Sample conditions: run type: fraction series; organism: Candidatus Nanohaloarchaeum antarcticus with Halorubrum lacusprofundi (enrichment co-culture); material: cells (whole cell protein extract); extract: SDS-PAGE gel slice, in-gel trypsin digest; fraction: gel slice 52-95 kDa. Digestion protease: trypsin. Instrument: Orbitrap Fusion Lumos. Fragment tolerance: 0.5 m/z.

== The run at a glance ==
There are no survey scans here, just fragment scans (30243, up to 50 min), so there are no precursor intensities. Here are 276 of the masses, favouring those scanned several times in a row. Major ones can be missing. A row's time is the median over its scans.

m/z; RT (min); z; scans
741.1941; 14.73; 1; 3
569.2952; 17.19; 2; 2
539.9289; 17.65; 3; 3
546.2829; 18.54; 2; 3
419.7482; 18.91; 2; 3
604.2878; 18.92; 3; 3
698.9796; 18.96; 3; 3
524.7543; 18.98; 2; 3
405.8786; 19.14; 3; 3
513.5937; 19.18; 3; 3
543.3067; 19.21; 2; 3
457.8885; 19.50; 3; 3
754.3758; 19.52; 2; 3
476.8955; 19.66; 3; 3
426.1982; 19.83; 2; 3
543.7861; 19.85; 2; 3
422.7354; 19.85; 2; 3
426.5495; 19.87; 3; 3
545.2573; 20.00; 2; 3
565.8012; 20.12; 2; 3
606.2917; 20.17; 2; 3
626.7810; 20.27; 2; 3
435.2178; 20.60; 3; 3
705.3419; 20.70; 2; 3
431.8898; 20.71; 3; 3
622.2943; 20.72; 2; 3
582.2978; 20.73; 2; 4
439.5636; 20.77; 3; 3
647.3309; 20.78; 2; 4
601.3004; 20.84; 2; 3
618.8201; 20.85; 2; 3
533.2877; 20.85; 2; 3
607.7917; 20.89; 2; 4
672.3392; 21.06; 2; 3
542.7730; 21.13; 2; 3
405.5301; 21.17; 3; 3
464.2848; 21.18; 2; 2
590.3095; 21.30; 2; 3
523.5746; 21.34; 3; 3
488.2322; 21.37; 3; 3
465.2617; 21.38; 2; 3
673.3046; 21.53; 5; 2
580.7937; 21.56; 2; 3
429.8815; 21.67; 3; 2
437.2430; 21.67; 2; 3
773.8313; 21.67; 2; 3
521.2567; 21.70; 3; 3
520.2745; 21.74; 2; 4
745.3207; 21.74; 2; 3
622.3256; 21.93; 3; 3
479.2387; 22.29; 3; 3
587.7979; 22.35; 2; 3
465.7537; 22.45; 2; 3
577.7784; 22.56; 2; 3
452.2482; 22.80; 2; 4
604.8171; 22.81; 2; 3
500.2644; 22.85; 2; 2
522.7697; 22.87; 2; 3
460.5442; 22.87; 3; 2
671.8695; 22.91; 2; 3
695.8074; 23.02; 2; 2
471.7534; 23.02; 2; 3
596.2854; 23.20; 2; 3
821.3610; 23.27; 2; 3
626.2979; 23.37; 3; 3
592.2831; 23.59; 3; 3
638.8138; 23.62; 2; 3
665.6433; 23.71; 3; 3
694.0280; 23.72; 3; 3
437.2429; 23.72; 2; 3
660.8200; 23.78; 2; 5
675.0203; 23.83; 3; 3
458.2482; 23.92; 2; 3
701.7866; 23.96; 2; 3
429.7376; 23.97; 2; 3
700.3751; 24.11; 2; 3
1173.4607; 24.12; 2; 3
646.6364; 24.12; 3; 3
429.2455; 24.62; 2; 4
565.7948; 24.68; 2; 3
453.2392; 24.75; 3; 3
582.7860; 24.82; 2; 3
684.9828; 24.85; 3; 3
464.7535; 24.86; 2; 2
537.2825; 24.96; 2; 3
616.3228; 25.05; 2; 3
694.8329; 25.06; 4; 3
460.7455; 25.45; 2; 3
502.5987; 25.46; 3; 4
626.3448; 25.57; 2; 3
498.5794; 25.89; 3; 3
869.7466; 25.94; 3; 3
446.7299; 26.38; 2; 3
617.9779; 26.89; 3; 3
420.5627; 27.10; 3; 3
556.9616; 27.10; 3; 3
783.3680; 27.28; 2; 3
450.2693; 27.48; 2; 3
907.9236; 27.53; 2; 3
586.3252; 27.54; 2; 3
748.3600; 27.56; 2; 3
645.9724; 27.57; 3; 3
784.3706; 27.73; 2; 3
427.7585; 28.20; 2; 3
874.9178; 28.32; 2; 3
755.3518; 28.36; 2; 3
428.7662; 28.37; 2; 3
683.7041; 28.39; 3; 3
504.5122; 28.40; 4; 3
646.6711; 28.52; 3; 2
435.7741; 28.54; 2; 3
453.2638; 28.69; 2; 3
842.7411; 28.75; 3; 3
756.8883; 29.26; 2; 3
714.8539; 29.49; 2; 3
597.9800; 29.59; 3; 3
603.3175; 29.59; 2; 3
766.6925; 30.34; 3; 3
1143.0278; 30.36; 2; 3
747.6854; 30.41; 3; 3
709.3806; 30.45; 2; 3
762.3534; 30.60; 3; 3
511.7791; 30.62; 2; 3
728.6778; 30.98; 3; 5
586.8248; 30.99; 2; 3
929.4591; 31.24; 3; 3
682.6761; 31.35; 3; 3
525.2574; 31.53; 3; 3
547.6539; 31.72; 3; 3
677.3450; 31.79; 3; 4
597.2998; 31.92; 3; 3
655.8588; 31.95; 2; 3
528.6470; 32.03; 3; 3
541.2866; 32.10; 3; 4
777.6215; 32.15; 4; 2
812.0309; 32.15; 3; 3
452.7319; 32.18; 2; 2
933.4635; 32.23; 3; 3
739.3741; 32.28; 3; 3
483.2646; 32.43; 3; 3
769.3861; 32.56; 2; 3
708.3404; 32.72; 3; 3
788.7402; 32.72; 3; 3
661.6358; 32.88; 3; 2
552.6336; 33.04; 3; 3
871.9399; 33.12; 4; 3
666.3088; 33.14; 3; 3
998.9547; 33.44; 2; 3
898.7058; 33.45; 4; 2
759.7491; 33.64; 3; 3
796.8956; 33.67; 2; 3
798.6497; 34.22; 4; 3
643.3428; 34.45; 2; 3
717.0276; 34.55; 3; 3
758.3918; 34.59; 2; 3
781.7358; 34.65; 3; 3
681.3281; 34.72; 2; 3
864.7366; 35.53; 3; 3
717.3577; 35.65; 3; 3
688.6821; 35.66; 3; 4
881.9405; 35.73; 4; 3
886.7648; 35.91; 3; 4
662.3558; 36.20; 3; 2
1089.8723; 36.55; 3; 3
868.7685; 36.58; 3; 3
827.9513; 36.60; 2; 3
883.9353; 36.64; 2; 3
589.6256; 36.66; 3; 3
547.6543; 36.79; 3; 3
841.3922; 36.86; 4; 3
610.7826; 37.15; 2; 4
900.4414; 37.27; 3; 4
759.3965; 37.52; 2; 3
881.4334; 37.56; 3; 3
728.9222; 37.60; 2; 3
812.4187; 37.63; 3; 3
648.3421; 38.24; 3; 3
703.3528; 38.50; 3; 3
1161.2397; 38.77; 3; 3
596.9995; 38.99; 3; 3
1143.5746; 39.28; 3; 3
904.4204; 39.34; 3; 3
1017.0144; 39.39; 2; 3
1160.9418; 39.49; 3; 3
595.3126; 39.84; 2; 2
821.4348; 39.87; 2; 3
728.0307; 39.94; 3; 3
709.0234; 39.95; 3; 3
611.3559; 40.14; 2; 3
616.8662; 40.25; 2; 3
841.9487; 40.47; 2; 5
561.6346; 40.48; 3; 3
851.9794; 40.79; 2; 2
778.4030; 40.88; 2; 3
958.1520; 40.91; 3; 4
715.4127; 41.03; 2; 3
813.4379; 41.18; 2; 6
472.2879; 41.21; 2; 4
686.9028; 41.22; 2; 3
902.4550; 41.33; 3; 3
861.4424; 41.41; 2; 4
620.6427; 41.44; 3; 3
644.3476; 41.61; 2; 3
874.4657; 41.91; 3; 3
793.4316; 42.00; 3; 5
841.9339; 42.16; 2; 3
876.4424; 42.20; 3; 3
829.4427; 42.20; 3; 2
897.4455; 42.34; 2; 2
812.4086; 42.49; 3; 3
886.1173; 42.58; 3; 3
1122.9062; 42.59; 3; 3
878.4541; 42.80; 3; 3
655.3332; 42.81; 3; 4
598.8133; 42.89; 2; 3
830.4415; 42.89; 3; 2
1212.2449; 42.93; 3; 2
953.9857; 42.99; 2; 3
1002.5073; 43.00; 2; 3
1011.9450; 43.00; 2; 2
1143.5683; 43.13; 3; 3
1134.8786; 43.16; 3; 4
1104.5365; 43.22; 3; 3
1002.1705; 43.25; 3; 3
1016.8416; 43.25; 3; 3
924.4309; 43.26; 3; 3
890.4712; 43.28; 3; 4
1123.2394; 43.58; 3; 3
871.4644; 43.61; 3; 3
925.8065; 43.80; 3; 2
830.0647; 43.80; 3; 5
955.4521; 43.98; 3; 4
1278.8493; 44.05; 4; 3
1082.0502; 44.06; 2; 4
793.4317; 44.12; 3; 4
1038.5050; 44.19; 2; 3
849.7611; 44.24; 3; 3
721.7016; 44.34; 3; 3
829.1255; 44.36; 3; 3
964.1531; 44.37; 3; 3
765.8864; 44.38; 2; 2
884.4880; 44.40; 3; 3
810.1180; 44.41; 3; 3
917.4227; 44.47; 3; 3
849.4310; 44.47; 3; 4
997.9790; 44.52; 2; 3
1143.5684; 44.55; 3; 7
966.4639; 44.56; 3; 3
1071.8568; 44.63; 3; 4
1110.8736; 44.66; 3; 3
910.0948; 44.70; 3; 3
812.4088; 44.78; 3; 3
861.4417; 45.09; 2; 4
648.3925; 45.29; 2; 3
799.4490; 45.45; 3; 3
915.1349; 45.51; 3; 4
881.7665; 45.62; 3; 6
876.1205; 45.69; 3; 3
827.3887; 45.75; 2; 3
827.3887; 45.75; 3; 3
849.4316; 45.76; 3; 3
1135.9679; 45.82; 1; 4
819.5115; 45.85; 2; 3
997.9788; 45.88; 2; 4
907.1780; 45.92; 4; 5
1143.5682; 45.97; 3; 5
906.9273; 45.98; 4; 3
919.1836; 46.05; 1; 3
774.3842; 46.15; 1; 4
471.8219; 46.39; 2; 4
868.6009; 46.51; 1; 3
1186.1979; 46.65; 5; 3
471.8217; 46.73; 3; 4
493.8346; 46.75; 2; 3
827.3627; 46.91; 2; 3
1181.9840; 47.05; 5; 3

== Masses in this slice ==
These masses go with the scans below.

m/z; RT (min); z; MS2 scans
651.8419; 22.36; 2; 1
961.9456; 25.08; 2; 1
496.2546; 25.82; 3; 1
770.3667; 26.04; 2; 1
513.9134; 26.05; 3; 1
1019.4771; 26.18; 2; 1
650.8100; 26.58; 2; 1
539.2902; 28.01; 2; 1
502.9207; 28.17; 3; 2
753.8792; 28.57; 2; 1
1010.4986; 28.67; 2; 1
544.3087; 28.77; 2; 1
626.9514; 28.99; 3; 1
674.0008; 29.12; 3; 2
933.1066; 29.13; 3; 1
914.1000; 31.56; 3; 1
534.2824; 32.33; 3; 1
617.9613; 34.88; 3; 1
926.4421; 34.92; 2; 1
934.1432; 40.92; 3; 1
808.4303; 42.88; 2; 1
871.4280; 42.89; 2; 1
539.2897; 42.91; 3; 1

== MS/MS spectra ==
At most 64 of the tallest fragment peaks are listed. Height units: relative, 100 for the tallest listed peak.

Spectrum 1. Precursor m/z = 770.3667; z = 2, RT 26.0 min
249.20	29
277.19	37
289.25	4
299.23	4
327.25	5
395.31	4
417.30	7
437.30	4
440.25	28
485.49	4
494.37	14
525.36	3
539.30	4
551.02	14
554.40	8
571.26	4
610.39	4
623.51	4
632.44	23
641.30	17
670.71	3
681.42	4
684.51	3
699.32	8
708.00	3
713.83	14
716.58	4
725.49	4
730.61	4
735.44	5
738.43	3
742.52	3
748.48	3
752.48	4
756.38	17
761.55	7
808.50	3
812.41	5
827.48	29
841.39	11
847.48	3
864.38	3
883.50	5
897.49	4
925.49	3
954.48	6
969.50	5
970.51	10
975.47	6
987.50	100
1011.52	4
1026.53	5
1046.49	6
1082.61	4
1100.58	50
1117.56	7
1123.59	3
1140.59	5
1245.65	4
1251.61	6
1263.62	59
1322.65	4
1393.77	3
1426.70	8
Peak annotations:
  289.25 y3 +AAK
  417.30 y4 +Q
  554.40 y5 +H
  641.30 y6 +S
  756.38 y7 +D
  827.48 y8 +A
  987.50 y9 +C(cam)
  494.37 y9²⁺
  1100.58 y10 +L
  551.02 y10²⁺
  1263.62 y11 +Y
  632.44 y11²⁺
  1426.70 y12 +Y
  713.83 y12²⁺
  277.19 b2 +IY
  440.25 b3 +Y
  1123.59 b9
  1251.61 b10 +Q
  1322.65 b11 +A
  1393.77 b12 +A
  738.43 y7-H2O
  970.51 y9-NH3
  1082.61 y10-H2O
  1245.65 y11-H2O
  249.20 a2
  525.36 a4
  761.55 parent-H2O²⁺
Candidate peptides:
#1 IYYLC(cam)ADSHQAAK - 0.99

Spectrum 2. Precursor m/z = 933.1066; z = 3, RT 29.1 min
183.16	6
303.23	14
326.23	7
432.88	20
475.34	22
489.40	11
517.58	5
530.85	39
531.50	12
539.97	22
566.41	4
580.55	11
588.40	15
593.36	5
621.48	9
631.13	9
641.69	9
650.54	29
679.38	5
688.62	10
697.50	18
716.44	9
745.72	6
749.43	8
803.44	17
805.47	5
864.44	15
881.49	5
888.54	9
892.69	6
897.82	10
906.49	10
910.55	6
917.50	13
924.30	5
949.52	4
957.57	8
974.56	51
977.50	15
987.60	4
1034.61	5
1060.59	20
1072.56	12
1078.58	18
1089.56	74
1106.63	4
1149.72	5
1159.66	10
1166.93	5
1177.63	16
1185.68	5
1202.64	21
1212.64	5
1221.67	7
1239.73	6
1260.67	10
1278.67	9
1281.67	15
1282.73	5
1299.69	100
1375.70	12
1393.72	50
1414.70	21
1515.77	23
Peak annotations:
  303.23 y3 +AGR
  475.34 y5 +GD
  588.40 y6 +I
  716.44 y7 +Q
  803.44 y8 +S
  917.50 y9 +N
  974.56 y10 +G
  1089.56 y11 +D
  1202.64 y12 +I
  1299.69 y13 +P
  650.54 y13²⁺
  1414.70 y14 +D
  1515.77 y15 +T
  957.57 y10-NH3
  1072.56 y11-NH3
  1185.68 y12-NH3
  1281.67 y13-H2O
Candidate peptides:
#1 AMTEVH(cam)GADLTVTDPIDGNSQIGDAGR - 0.40
#2 AMTEVHGAD(cam)LTVTDPIDGNSQIGDAGR - 0.20
Too few site-determining ions to place the modification firmly.

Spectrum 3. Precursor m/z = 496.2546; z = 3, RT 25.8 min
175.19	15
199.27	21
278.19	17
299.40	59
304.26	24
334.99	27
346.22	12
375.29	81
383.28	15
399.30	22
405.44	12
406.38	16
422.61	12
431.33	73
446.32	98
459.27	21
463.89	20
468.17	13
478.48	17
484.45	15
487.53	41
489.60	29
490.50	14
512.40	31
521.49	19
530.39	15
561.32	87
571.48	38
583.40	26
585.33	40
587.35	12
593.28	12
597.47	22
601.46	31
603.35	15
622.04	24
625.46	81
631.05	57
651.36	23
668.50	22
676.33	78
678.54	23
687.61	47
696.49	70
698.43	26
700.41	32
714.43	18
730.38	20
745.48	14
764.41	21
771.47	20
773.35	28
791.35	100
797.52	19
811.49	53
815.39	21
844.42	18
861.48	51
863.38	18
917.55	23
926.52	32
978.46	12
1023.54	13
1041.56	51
Peak annotations:
  175.19 y1 +R
  304.26 y2 +E
  375.29 y3 +A
  446.32 y4 +A
  561.32 y5 +D
  676.33 y6 +D
  791.35 y7 +D
  631.05 y11²⁺
  687.61 y12²⁺ +I
  383.28 b3 +LIR
  512.40 b4 +E
  625.46 b5 +L
  696.49 b6 +A
  811.49 b7 +D
  406.38 b7²⁺
  926.52 b8 +D
  463.89 b8²⁺
  1041.56 b9 +D
  521.49 b9²⁺
  773.35 y7-H2O
  844.42 y8-H2O
  1023.54 b9-H2O
  583.40 b11-H2O²⁺
  199.27 a2
  597.47 a5
  678.54 y12-H2O²⁺ or b6-H2O
Candidate peptides:
#1 LIRELADDDAAER - 0.99

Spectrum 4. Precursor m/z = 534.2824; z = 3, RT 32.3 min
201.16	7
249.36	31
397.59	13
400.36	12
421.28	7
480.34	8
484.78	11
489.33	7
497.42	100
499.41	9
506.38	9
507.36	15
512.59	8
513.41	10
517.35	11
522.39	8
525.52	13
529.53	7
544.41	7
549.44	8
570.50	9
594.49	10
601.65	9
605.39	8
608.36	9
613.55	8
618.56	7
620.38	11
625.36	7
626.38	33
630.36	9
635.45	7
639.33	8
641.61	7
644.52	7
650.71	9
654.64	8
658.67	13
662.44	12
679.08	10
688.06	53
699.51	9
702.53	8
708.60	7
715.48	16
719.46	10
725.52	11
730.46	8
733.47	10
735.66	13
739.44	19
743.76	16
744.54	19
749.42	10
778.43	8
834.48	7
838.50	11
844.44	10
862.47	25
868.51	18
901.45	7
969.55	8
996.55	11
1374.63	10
Peak annotations:
  400.36 y3 +PQR
  497.42 y4 +P
  249.36 y4²⁺
  626.38 y5 +E
  739.44 y6 +L
  868.51 y7 +E
  996.55 y9 +GA
  719.46 y14²⁺
  421.28 b4
  605.39 b6 +IA
  662.44 b7 +G
  733.47 b8 +A
  862.47 b9 +E
  601.65 b12²⁺ +LEP
  480.34 y4-NH3
  608.36 y5-H2O
  525.52 y10-H2O²⁺
  844.44 b9-H2O
  506.38 a5
Candidate peptides:
#1 YLSGIAGAELEPPQR - 0.99

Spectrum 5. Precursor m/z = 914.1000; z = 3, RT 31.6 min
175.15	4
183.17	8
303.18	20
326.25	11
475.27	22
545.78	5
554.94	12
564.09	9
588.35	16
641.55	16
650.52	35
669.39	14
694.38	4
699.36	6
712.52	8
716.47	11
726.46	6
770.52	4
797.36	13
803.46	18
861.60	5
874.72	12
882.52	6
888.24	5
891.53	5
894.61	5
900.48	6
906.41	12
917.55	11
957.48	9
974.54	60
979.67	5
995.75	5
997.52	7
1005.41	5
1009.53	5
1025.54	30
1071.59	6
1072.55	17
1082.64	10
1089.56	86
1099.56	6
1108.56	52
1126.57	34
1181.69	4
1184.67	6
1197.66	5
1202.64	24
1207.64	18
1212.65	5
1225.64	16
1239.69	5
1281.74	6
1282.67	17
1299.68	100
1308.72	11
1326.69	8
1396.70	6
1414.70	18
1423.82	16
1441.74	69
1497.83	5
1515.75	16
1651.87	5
Peak annotations:
  303.18 y3 +AGR
  475.27 y5 +GD
  588.35 y6 +I
  716.47 y7 +Q
  803.46 y8 +S
  917.55 y9 +N
  974.54 y10 +G
  1089.56 y11 +D
  1202.64 y12 +I
  1299.68 y13 +P
  650.52 y13²⁺
  1414.70 y14 +D
  1515.75 y15 +T
  669.39 b6
  726.46 b7 +G
  797.36 b8 +A
  1025.54 b10 +DL
  1126.57 b11 +T
  564.09 b11²⁺
  1225.64 b12 +V
  1326.69 b13 +T
  1441.74 b14 +D
  1651.87 b16 +PI
  900.48 y9-NH3
  957.48 y10-NH3
  1071.59 y11-H2O
  1072.55 y11-NH3
  1184.67 y12-H2O
  1281.74 y13-H2O
  1282.67 y13-NH3
  641.55 y13-H2O²⁺
  1396.70 y14-H2O
  1497.83 y15-H2O
  1108.56 b11-H2O
  554.94 b11-H2O²⁺
  1207.64 b12-H2O
  1308.72 b13-H2O
  712.52 b14-H2O²⁺
  997.52 a10
  1197.66 a12
Candidate peptides:
#1 AMTEVHGADLTVTDPIDGNSQIGDAGR - 0.99

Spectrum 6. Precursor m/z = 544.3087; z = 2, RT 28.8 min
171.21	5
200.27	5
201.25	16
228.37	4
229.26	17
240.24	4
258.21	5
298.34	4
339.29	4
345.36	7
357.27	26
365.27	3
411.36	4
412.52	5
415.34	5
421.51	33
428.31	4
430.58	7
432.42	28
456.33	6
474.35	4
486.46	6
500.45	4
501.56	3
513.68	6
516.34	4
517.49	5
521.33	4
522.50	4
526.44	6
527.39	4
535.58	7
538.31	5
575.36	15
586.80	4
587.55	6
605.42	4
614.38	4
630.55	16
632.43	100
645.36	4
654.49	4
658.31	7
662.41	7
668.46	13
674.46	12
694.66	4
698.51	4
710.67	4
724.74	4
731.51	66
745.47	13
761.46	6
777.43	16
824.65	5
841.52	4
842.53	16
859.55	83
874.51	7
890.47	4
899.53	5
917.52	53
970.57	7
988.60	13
Peak annotations:
  345.36 y3 +GIR
  432.42 y4 +S
  632.43 y6 +SI
  731.51 y7 +V
  859.55 y8 +Q
  988.60 y9 +E
  229.26 b2 +VE
  357.27 b3 +Q
  456.33 b4 +V
  415.34 y4-NH3
  614.38 y6-H2O
  841.52 y8-H2O
  842.53 y8-NH3
  421.51 y8-H2O²⁺
  970.57 y9-H2O
  339.29 b3-H2O
  201.25 a2
  428.31 a4
Candidate peptides:
#1 VEQVSISGIR - 0.90

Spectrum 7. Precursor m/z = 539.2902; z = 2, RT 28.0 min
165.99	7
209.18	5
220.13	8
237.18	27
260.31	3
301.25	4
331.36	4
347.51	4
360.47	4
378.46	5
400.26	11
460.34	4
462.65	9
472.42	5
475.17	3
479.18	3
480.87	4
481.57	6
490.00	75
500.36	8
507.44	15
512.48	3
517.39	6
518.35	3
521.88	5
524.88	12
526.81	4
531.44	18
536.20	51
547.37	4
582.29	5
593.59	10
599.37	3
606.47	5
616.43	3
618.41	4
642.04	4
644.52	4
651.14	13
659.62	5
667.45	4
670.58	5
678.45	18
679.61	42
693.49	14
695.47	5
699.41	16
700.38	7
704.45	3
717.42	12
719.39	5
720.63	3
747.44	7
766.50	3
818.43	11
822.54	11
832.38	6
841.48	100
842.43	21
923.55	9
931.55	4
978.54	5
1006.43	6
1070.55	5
Peak annotations:
  260.31 y2 +LK
  331.36 y3 +A
  460.34 y4 +E
  531.44 y5 +A
  678.45 y6 +F
  841.48 y7 +Y
  978.54 y8 +H
  490.00 y8²⁺
  237.18 b2 +VH
  400.26 b3 +Y
  547.37 b4 +F
  618.41 b5 +A
  747.44 b6 +E
  818.43 b7 +A
  931.55 b8 +L
  209.18 a2
  719.39 a6
  842.43 y7 isotope
Candidate peptides:
#1 VHYFAEALK - 0.99

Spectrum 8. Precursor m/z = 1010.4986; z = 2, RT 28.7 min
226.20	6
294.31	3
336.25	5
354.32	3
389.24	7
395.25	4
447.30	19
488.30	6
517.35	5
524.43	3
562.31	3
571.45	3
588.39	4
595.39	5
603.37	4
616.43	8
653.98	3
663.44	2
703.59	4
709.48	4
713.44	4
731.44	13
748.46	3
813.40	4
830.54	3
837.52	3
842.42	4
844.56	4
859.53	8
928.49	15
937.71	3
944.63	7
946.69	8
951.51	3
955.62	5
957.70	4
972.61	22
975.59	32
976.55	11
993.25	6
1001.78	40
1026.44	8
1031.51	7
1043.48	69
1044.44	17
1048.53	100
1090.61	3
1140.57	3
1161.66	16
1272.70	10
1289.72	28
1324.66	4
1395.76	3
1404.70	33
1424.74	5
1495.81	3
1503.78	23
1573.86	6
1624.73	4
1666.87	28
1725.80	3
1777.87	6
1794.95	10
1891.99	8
Peak annotations:
  447.30 y4
  562.31 y5 +D
  709.48 y6 +F
  837.52 y7 +Q
  951.51 y8 +N
  1048.53 y9 +P
  1161.66 y10 +I
  1289.72 y11 +Q
  1404.70 y12 +D
  1503.78 y13 +V
  1666.87 y14 +Y
  1794.95 y15 +Q
  1891.99 y16 +P
  946.69 y16²⁺
  226.20 b2 +KP
  354.32 b3 +Q
  517.35 b4 +Y
  616.43 b5 +V
  731.44 b6 +D
  859.53 b7 +Q
  972.61 b8 +I
  1573.86 b13
  1031.51 y9-NH3
  1272.70 y11-NH3
  1777.87 y15-NH3
  336.25 b3-H2O
  713.44 b6-H2O
  842.42 b7-NH3
  955.62 b8-NH3
  588.39 a5
  944.63 a8
  1001.78 parent-H2O²⁺
Candidate peptides:
#1 KPQYVDQIPNQFDGNTR - 0.99

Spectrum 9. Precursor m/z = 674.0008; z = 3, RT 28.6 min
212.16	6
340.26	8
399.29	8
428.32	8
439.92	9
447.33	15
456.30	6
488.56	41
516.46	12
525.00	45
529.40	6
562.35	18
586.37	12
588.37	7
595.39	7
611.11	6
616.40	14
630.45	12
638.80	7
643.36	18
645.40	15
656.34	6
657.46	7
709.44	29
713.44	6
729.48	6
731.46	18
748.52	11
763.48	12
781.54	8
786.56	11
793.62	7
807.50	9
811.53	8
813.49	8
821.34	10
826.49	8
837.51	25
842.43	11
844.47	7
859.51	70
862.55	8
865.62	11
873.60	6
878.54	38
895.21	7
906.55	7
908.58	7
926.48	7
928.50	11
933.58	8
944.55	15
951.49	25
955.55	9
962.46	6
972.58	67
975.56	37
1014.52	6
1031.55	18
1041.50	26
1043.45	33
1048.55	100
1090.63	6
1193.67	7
The same neutral mass as scan 8, in a different charge state and at about the same time. Recurring here: that scan's b7, b8, y4, y5, y6, y7, y8 and y9.
Peak annotations:
  447.33 y4
  562.35 y5 +D
  709.44 y6 +F
  837.51 y7 +Q
  951.49 y8 +N
  1048.55 y9 +P
  525.00 y9²⁺
  645.40 y11²⁺ +QI
  616.40 b5
  731.46 b6 +D
  859.51 b7 +Q
  972.58 b8 +I
  656.34 b11²⁺ +PNQ
  1031.55 y9-NH3
  713.44 b6-H2O
  842.43 b7-NH3
  955.55 b8-NH3
Candidate peptides:
#1 KPQYVDQIPNQFDGNTR - 0.99

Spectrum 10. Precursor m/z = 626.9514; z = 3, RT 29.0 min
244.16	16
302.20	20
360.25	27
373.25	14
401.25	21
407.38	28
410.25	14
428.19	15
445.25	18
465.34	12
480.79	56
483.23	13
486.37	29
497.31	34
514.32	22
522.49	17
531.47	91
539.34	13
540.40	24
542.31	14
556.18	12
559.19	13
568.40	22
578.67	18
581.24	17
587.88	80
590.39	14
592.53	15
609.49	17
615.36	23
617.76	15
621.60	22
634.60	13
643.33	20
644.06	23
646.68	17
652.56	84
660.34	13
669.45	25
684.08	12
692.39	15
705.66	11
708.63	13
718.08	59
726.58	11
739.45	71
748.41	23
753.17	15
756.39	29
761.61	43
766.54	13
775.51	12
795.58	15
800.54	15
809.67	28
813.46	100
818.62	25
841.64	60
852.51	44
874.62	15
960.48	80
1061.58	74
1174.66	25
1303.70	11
Peak annotations: none made
Candidate peptides: unassigned

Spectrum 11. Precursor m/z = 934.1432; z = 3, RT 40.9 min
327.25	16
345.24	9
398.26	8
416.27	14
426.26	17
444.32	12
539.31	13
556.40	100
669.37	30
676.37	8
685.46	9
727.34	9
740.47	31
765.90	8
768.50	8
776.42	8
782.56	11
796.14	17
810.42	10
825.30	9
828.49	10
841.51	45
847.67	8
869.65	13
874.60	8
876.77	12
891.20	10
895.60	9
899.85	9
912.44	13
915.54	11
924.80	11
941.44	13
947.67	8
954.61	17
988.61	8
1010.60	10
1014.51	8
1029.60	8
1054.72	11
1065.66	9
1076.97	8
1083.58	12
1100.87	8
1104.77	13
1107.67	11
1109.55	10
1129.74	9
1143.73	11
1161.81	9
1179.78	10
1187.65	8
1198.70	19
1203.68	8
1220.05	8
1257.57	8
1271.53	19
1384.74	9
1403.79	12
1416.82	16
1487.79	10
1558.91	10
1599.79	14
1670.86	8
Peak annotations:
  556.40 y5
  669.37 y6 +I
  740.47 y7 +A
  841.51 y8 +T
  954.61 y9 +L
  1083.58 y10 +E
  1198.70 y11 +D
  1416.82 y13 +SM
  1487.79 y14 +A
  1558.91 y15 +A
  1257.57 y24²⁺
  345.24 b4
  444.32 b5 +V
  1029.60 b10
  1384.74 b14
  539.31 y5-NH3
  1065.66 y10-H2O
  327.25 b4-H2O
  426.26 b5-H2O
  416.27 a5
  676.37 a7
Candidate peptides:
#1 SVTGVPYPIDVNAASMDELTAIPGINR - 0.99

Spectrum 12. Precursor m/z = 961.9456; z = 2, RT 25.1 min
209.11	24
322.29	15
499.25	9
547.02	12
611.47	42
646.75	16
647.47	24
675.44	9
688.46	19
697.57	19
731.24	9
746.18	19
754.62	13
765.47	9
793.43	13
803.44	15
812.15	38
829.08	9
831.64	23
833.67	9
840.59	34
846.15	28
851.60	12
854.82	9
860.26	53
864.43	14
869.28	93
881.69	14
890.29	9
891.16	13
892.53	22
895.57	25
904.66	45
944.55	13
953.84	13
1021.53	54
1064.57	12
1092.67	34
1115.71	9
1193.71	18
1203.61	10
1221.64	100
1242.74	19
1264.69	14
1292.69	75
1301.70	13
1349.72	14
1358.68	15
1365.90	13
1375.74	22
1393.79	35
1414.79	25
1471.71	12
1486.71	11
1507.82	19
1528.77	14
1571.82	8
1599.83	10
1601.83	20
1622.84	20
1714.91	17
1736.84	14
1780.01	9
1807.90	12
Peak annotations:
  1601.83 y16
  1714.91 y17 +L
  209.11 b2 +AH
  322.29 b3 +L
  793.43 b7
  892.53 b8 +V
  1021.53 b9 +E
  1092.67 b10 +A
  547.02 b10²⁺
  1221.64 b11 +E
  611.47 b11²⁺
  1292.69 b12 +A
  1393.79 b13 +T
  697.57 b13²⁺
  1507.82 b14 +N
  754.62 b14²⁺
  1622.84 b15 +D
  812.15 b15²⁺
  840.59 b16²⁺ +G
  1736.84 b17 +G
  869.28 b17²⁺
  1807.90 b18 +A
  904.66 b18²⁺
  647.47 b6-NH3
  1203.61 b11-H2O
  1375.74 b13-H2O
  765.47 a7
  1193.71 a11
  1264.69 a12
Candidate peptides:
#1 AHLGEREVEAEATNDGGAP - 0.99

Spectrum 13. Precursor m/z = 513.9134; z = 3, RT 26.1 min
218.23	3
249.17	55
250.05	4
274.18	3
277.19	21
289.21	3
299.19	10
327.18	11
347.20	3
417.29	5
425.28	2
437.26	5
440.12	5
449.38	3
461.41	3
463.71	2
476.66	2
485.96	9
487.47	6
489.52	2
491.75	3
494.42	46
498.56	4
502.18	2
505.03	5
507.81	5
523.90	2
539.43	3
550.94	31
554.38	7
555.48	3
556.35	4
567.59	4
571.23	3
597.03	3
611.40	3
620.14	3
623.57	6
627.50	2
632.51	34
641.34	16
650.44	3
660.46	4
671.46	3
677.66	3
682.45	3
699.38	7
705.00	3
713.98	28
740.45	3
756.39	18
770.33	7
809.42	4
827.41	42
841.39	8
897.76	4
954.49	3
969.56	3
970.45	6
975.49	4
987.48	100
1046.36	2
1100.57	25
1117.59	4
The same neutral mass as scan 1, in a different charge state and at about the same time. The peaks in common include that scan's y7, y8, y9, y9²⁺, y10, y10²⁺, y11²⁺ and y12²⁺.
Peak annotations:
  218.23 y2 +AK
  289.21 y3 +A
  417.29 y4 +Q
  554.38 y5 +H
  641.34 y6 +S
  756.39 y7 +D
  827.41 y8 +A
  987.48 y9 +C(cam)
  494.42 y9²⁺
  1100.57 y10 +L
  550.94 y10²⁺
  632.51 y11²⁺ +Y
  713.98 y12²⁺ +Y
  277.19 b2 +IY
  809.42 y8-H2O
  970.45 y9-NH3
  485.96 y9-NH3²⁺
  249.17 a2
  555.48 y5 isotope
Candidate peptides:
#1 IYYLC(cam)ADSHQAAK - 0.99

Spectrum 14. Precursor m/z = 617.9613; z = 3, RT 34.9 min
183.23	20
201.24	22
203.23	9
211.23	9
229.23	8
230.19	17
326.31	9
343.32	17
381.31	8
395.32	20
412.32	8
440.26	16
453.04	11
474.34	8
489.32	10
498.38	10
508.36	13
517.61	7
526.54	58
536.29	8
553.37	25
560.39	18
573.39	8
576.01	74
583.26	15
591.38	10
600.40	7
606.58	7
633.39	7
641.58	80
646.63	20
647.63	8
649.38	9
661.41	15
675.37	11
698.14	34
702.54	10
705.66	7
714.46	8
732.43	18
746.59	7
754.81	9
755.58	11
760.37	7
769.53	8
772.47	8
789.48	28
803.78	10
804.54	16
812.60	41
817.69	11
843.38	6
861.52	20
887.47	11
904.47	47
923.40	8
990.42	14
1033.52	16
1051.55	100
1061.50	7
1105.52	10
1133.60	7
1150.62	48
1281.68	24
Peak annotations:
  489.32 y3 +WRK
  560.39 y4 +A
  675.37 y5 +D
  789.48 y6 +N
  395.32 y6²⁺
  904.47 y7 +D
  453.04 y7²⁺
  1051.55 y8 +F
  526.54 y8²⁺
  1150.62 y9 +V
  576.01 y9²⁺
  1281.68 y10 +M
  641.58 y10²⁺
  698.14 y11²⁺ +L
  754.81 y12²⁺ +N
  812.60 y13²⁺ +D
  229.23 b2 +EV
  772.47 y6-NH3
  887.47 y7-NH3
  1033.52 y8-H2O
  1133.60 y9-NH3
  211.23 b2-H2O
  440.26 b4-H2O
  553.37 b5-H2O
  201.24 a2
Candidate peptides:
#1 EVDNLMVFDNDAWRK - 0.99

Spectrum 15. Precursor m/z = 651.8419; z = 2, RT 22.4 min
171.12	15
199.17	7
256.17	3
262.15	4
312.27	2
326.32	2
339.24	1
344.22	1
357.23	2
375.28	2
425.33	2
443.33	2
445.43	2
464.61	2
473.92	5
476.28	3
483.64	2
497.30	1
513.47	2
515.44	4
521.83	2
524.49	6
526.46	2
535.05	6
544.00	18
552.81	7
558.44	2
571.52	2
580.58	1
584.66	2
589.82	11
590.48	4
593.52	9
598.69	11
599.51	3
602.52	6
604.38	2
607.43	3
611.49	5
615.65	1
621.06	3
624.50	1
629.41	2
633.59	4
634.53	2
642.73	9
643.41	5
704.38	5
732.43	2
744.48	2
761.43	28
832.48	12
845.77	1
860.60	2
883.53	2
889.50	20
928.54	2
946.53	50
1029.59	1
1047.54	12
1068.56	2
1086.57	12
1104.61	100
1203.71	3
Peak annotations:
  262.15 y2 +SR
  375.28 y3 +I
  476.28 y4 +T
  590.48 y5 +N
  704.38 y6 +N
  761.43 y7 +G
  832.48 y8 +A
  889.50 y9 +G
  946.53 y10 +G
  473.92 y10²⁺
  1203.71 y13 +IGS
  602.52 y13²⁺
  744.48 y7-NH3
  593.52 y13-H2O²⁺
  642.73 parent-H2O²⁺
Candidate peptides:
#1 VIGSGGAGNNTISR - 0.99

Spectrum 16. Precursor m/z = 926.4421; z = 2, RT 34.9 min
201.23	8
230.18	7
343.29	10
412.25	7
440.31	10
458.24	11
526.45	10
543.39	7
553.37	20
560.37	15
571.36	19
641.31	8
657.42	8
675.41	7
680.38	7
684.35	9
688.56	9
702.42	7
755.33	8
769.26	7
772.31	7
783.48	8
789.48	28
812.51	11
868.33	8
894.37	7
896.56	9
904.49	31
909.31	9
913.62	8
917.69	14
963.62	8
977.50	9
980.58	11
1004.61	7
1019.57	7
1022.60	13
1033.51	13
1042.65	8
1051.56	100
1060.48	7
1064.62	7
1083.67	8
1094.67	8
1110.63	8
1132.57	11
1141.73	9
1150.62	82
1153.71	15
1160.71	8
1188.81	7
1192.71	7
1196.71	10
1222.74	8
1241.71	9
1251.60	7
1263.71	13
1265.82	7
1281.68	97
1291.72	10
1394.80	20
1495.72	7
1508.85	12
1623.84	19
Same neutral mass as scan 14, in a different charge state and at about the same time. Shared peaks include scan 14's y6, y7, y8, y8²⁺, y9, y10, y10²⁺ and y13²⁺.
Peak annotations:
  560.37 y4
  675.41 y5 +D
  789.48 y6 +N
  904.49 y7 +D
  1051.56 y8 +F
  526.45 y8²⁺
  1150.62 y9 +V
  1281.68 y10 +M
  641.31 y10²⁺
  1394.80 y11 +L
  1508.85 y12 +N
  1623.84 y13 +D
  812.51 y13²⁺
  458.24 b4
  571.36 b5 +L
  702.42 b6 +M
  657.42 y5-H2O
  772.31 y6-NH3
  1033.51 y8-H2O
  1132.57 y9-H2O
  1263.71 y10-H2O
  440.31 b4-H2O
  553.37 b5-H2O
  684.35 b6-H2O
  783.48 b7-H2O
  201.23 a2
  917.69 parent-H2O²⁺
Candidate peptides:
#1 EVDNLMVFDNDAWRK - 0.99

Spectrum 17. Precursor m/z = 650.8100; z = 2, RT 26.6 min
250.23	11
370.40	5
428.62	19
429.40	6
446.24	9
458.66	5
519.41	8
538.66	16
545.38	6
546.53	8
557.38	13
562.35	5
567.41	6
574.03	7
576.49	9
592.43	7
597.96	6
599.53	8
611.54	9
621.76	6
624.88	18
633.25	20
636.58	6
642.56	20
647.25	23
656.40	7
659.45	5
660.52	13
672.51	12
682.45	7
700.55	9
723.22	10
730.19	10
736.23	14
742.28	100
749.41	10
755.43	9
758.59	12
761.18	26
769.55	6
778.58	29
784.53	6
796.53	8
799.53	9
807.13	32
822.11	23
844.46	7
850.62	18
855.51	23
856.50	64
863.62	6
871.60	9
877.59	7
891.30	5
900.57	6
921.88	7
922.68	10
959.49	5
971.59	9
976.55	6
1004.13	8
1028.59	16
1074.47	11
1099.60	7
Peak annotations:
  545.38 y5
  659.45 y6 +N
  758.59 y7 +V
  855.51 y8 +P
  428.62 y8²⁺
  446.24 b5
  796.53 b9-NH3
Candidate peptides:
#1 SDAGDPVNGLEAR - 0.90

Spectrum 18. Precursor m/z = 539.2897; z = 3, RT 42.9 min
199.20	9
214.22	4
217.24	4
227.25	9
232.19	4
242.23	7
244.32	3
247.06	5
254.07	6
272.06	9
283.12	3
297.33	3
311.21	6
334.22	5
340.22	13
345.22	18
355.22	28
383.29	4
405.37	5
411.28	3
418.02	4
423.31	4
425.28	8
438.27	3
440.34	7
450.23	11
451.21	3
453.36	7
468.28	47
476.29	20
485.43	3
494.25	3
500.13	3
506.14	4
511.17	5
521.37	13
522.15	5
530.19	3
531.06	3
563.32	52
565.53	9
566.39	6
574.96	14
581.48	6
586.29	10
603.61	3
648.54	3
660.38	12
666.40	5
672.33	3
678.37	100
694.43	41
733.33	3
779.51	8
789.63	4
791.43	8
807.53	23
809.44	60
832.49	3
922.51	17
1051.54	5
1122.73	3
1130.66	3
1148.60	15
Peak annotations:
  232.19 y2 +GR
  345.22 y3 +I
  476.29 y4 +M
  563.32 y5 +S
  678.37 y6 +D
  809.44 y7 +M
  405.37 y7²⁺
  922.51 y8 +I
  1051.54 y9 +E
  1148.60 y10 +P
  574.96 y10²⁺
  227.25 b2 +LL
  355.22 b3 +Q
  468.28 b4 +L
  565.53 b5 +P
  694.43 b6 +E
  807.53 b7 +I
  214.22 y2-H2O
  660.38 y6-H2O
  791.43 y7-H2O
  199.20 a2
  440.34 a4
  779.51 a7
Candidate peptides:
#1 LLQLPEIMDSMIGR - 0.99

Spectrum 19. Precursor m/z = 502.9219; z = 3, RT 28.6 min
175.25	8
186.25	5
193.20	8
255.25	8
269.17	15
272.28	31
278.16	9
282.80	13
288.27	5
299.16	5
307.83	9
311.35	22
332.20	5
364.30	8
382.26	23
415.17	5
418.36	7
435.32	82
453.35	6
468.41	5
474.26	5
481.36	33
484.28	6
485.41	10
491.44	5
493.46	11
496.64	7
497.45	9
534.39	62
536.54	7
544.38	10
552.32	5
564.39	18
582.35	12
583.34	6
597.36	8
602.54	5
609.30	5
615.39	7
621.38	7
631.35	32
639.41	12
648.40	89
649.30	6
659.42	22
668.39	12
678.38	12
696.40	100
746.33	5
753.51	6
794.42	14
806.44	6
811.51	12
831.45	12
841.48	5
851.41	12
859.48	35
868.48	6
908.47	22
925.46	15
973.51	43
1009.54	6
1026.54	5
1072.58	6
Peak annotations:
  175.25 y1 +R
  272.28 y2 +P
  435.32 y3 +Y
  534.39 y4 +V
  648.40 y5 +N
  811.51 y6 +Y
  868.48 y7 +G
  925.46 y8 +G
  1026.54 y9 +T
  269.17 b2 +HM
  382.26 b3 +I
  481.36 b4 +V
  582.35 b5 +T
  639.41 b6 +G
  696.40 b7 +G
  859.48 b8 +Y
  973.51 b9 +N
  1072.58 b10 +V
  255.25 y2-NH3
  418.36 y3-NH3
  631.35 y5-NH3
  794.42 y6-NH3
  908.47 y8-NH3
  1009.54 y9-NH3
  364.30 b3-H2O
  564.39 b5-H2O
  621.38 b6-H2O
  311.35 b6-H2O²⁺
  678.38 b7-H2O
  841.48 b8-H2O
  453.35 a4
  583.34 b5 isotope
  649.30 y5 isotope
Candidate peptides:
#1 HMIVTGGYNVYPR - 0.99

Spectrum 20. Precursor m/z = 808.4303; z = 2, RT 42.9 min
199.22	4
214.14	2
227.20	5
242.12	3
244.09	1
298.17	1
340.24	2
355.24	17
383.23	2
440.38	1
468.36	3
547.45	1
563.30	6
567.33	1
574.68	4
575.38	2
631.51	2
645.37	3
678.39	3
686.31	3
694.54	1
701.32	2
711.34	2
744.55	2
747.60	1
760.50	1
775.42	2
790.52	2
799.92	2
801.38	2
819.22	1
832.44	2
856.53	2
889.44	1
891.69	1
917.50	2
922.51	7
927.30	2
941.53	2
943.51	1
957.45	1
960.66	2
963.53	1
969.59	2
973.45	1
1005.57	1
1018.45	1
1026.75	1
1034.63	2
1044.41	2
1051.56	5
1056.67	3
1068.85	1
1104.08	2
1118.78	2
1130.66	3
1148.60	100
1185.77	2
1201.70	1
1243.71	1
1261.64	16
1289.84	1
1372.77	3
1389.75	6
The same neutral mass as scan 18, at another charge and at about the same time. Shared peaks include scan 18's b3, b4, y5, y6, y8, y9, y10 and y10²⁺.
Peak annotations:
  563.30 y5
  678.39 y6 +D
  922.51 y8 +IM
  1051.56 y9 +E
  1148.60 y10 +P
  574.68 y10²⁺
  1261.64 y11 +L
  631.51 y11²⁺
  1389.75 y12 +Q
  227.20 b2 +LL
  355.24 b3 +Q
  468.36 b4 +L
  214.14 y2-H2O
  1034.63 y9-NH3
  1130.66 y10-H2O
  1372.77 y12-NH3
  686.31 y12-H2O²⁺
  199.22 a2
Candidate peptides:
#1 LLQLPEIMDSMIGR - 0.99

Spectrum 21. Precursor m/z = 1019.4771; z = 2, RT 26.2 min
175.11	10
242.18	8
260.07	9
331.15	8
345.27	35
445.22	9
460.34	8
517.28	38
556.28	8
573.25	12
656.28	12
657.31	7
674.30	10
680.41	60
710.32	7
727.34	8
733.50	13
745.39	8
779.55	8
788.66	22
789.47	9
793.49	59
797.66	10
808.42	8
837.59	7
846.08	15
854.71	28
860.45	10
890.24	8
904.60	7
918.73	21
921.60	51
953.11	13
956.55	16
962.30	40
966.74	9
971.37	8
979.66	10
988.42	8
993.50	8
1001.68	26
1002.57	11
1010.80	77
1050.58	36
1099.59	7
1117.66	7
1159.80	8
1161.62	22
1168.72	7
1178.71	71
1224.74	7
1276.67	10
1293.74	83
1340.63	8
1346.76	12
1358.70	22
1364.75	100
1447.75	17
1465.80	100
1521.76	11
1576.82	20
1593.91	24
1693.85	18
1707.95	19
Peak annotations:
  345.27 y3 +AVR
  460.34 y4 +D
  517.28 y5 +G
  680.41 y6 +Y
  793.49 y7 +L
  921.60 y8 +K
  1050.58 y9 +E
  1178.71 y10 +Q
  1293.74 y11 +D
  1364.75 y12 +A
  1465.80 y13 +T
  733.50 y13²⁺
  1593.91 y14 +Q
  797.66 y14²⁺
  1707.95 y15 +N
  854.71 y15²⁺
  890.24 y16²⁺ +A
  918.73 y17²⁺ +G
  962.30 y18²⁺ +S
  260.07 b3 +DSG
  331.15 b4 +A
  445.22 b5 +N
  573.25 b6 +Q
  674.30 b7 +T
  745.39 b8 +A
  860.45 b9 +D
  988.42 b10 +Q
  1117.66 b11 +E
  1358.70 b13 +KL
  1521.76 b14 +Y
  1693.85 b16 +GD
  904.60 y8-NH3
  1161.62 y10-NH3
  1276.67 y11-NH3
  1346.76 y12-H2O
  1447.75 y13-H2O
  1576.82 y14-NH3
  788.66 y14-H2O²⁺
  953.11 y18-H2O²⁺
  242.18 b3-H2O
  556.28 b6-NH3
  656.28 b7-H2O
  727.34 b8-H2O
  971.37 b10-NH3
  1099.59 b11-H2O
  1340.63 b13-H2O
  175.11 a2 or y1
  1010.80 parent-H2O²⁺
Candidate peptides:
#1 DSGANQTADQEKLYGDAVR - 0.99

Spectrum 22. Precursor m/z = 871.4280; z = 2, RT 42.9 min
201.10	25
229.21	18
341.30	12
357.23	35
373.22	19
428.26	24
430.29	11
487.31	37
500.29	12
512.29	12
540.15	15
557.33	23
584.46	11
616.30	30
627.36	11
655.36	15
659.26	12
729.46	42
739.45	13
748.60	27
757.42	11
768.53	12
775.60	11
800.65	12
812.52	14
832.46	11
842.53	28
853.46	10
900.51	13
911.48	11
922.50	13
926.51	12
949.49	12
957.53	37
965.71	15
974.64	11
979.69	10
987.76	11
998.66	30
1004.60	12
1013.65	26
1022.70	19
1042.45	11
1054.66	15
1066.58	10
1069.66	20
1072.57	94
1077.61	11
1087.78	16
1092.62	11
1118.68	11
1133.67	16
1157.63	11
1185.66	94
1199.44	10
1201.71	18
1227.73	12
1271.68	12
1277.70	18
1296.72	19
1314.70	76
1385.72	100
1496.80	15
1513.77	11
Peak annotations:
  373.22 y3 +PEK
  430.29 y4 +G
  487.31 y5 +G
  616.30 y6 +E
  729.46 y7 +L
  842.53 y8 +I
  957.53 y9 +D
  1072.57 y10 +D
  1185.66 y11 +I
  1314.70 y12 +E
  1385.72 y13 +A
  1513.77 y14 +Q
  229.21 b2 +DL
  357.23 b3 +Q
  428.26 b4 +A
  557.33 b5 +E
  900.51 b8 +IDD
  1013.65 b9 +I
  1296.72 y12-H2O
  1496.80 y14-NH3
  768.53 b7-NH3
  201.10 a2
  757.42 a7 or y14²⁺
Candidate peptides:
#1 DLQAEIDDILEGGPEK - 0.99

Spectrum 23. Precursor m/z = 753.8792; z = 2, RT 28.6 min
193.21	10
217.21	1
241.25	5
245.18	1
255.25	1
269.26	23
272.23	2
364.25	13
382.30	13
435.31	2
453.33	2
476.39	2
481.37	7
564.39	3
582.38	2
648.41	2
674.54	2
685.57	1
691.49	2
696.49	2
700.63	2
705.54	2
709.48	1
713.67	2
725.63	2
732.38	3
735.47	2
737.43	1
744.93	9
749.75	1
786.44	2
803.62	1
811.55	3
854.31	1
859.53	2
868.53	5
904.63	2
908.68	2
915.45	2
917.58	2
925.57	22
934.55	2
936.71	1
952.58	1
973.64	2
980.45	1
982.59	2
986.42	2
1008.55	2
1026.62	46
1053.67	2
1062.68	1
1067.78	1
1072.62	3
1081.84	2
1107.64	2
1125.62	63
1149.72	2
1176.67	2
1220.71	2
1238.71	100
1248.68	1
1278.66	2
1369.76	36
Same neutral mass as scan 19, at another charge and at about the same time. Recurring here: that scan's b10, y2, y3, y5, y6, y7, y8 and y9.
Peak annotations:
  272.23 y2 +PR
  435.31 y3 +Y
  648.41 y5 +NV
  811.55 y6 +Y
  868.53 y7 +G
  925.57 y8 +G
  1026.62 y9 +T
  1125.62 y10 +V
  1238.71 y11 +I
  1369.76 y12 +M
  269.26 b2 +HM
  382.30 b3 +I
  481.37 b4 +V
  582.38 b5 +T
  859.53 b8 +GGY
  1072.62 b10 +NV
  1107.64 y10-H2O
  1220.71 y11-H2O
  364.25 b3-H2O
  564.39 b5-H2O
  241.25 a2
  744.93 parent-H2O²⁺
Candidate peptides:
#1 HMIVTGGYNVYPR - 0.99

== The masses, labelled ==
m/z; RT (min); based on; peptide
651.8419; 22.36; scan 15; VIGSGGAGNNTISR
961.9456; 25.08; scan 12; AHLGEREVEAEATNDGGAP
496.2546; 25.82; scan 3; LIRELADDDAAER
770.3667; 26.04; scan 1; IYYLC(cam)ADSHQAAK
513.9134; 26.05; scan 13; IYYLC(cam)ADSHQAAK
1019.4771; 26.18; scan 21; DSGANQTADQEKLYGDAVR
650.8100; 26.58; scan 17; SDAGDPVNGLEAR
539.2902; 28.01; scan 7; VHYFAEALK
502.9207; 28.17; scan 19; HMIVTGGYNVYPR
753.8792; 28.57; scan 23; HMIVTGGYNVYPR
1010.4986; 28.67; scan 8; KPQYVDQIPNQFDGNTR
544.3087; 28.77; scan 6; VEQVSISGIR
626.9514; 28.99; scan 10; no label
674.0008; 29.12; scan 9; KPQYVDQIPNQFDGNTR
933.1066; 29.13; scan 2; AMTEVH(cam)GADLTVTDPIDGNSQIGDAGR (only a guess)
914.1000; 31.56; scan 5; AMTEVHGADLTVTDPIDGNSQIGDAGR
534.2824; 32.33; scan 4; YLSGIAGAELEPPQR
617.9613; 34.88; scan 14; EVDNLMVFDNDAWRK
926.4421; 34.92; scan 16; EVDNLMVFDNDAWRK
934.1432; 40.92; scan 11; SVTGVPYPIDVNAASMDELTAIPGINR
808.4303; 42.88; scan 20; LLQLPEIMDSMIGR
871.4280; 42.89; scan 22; DLQAEIDDILEGGPEK
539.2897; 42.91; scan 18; LLQLPEIMDSMIGR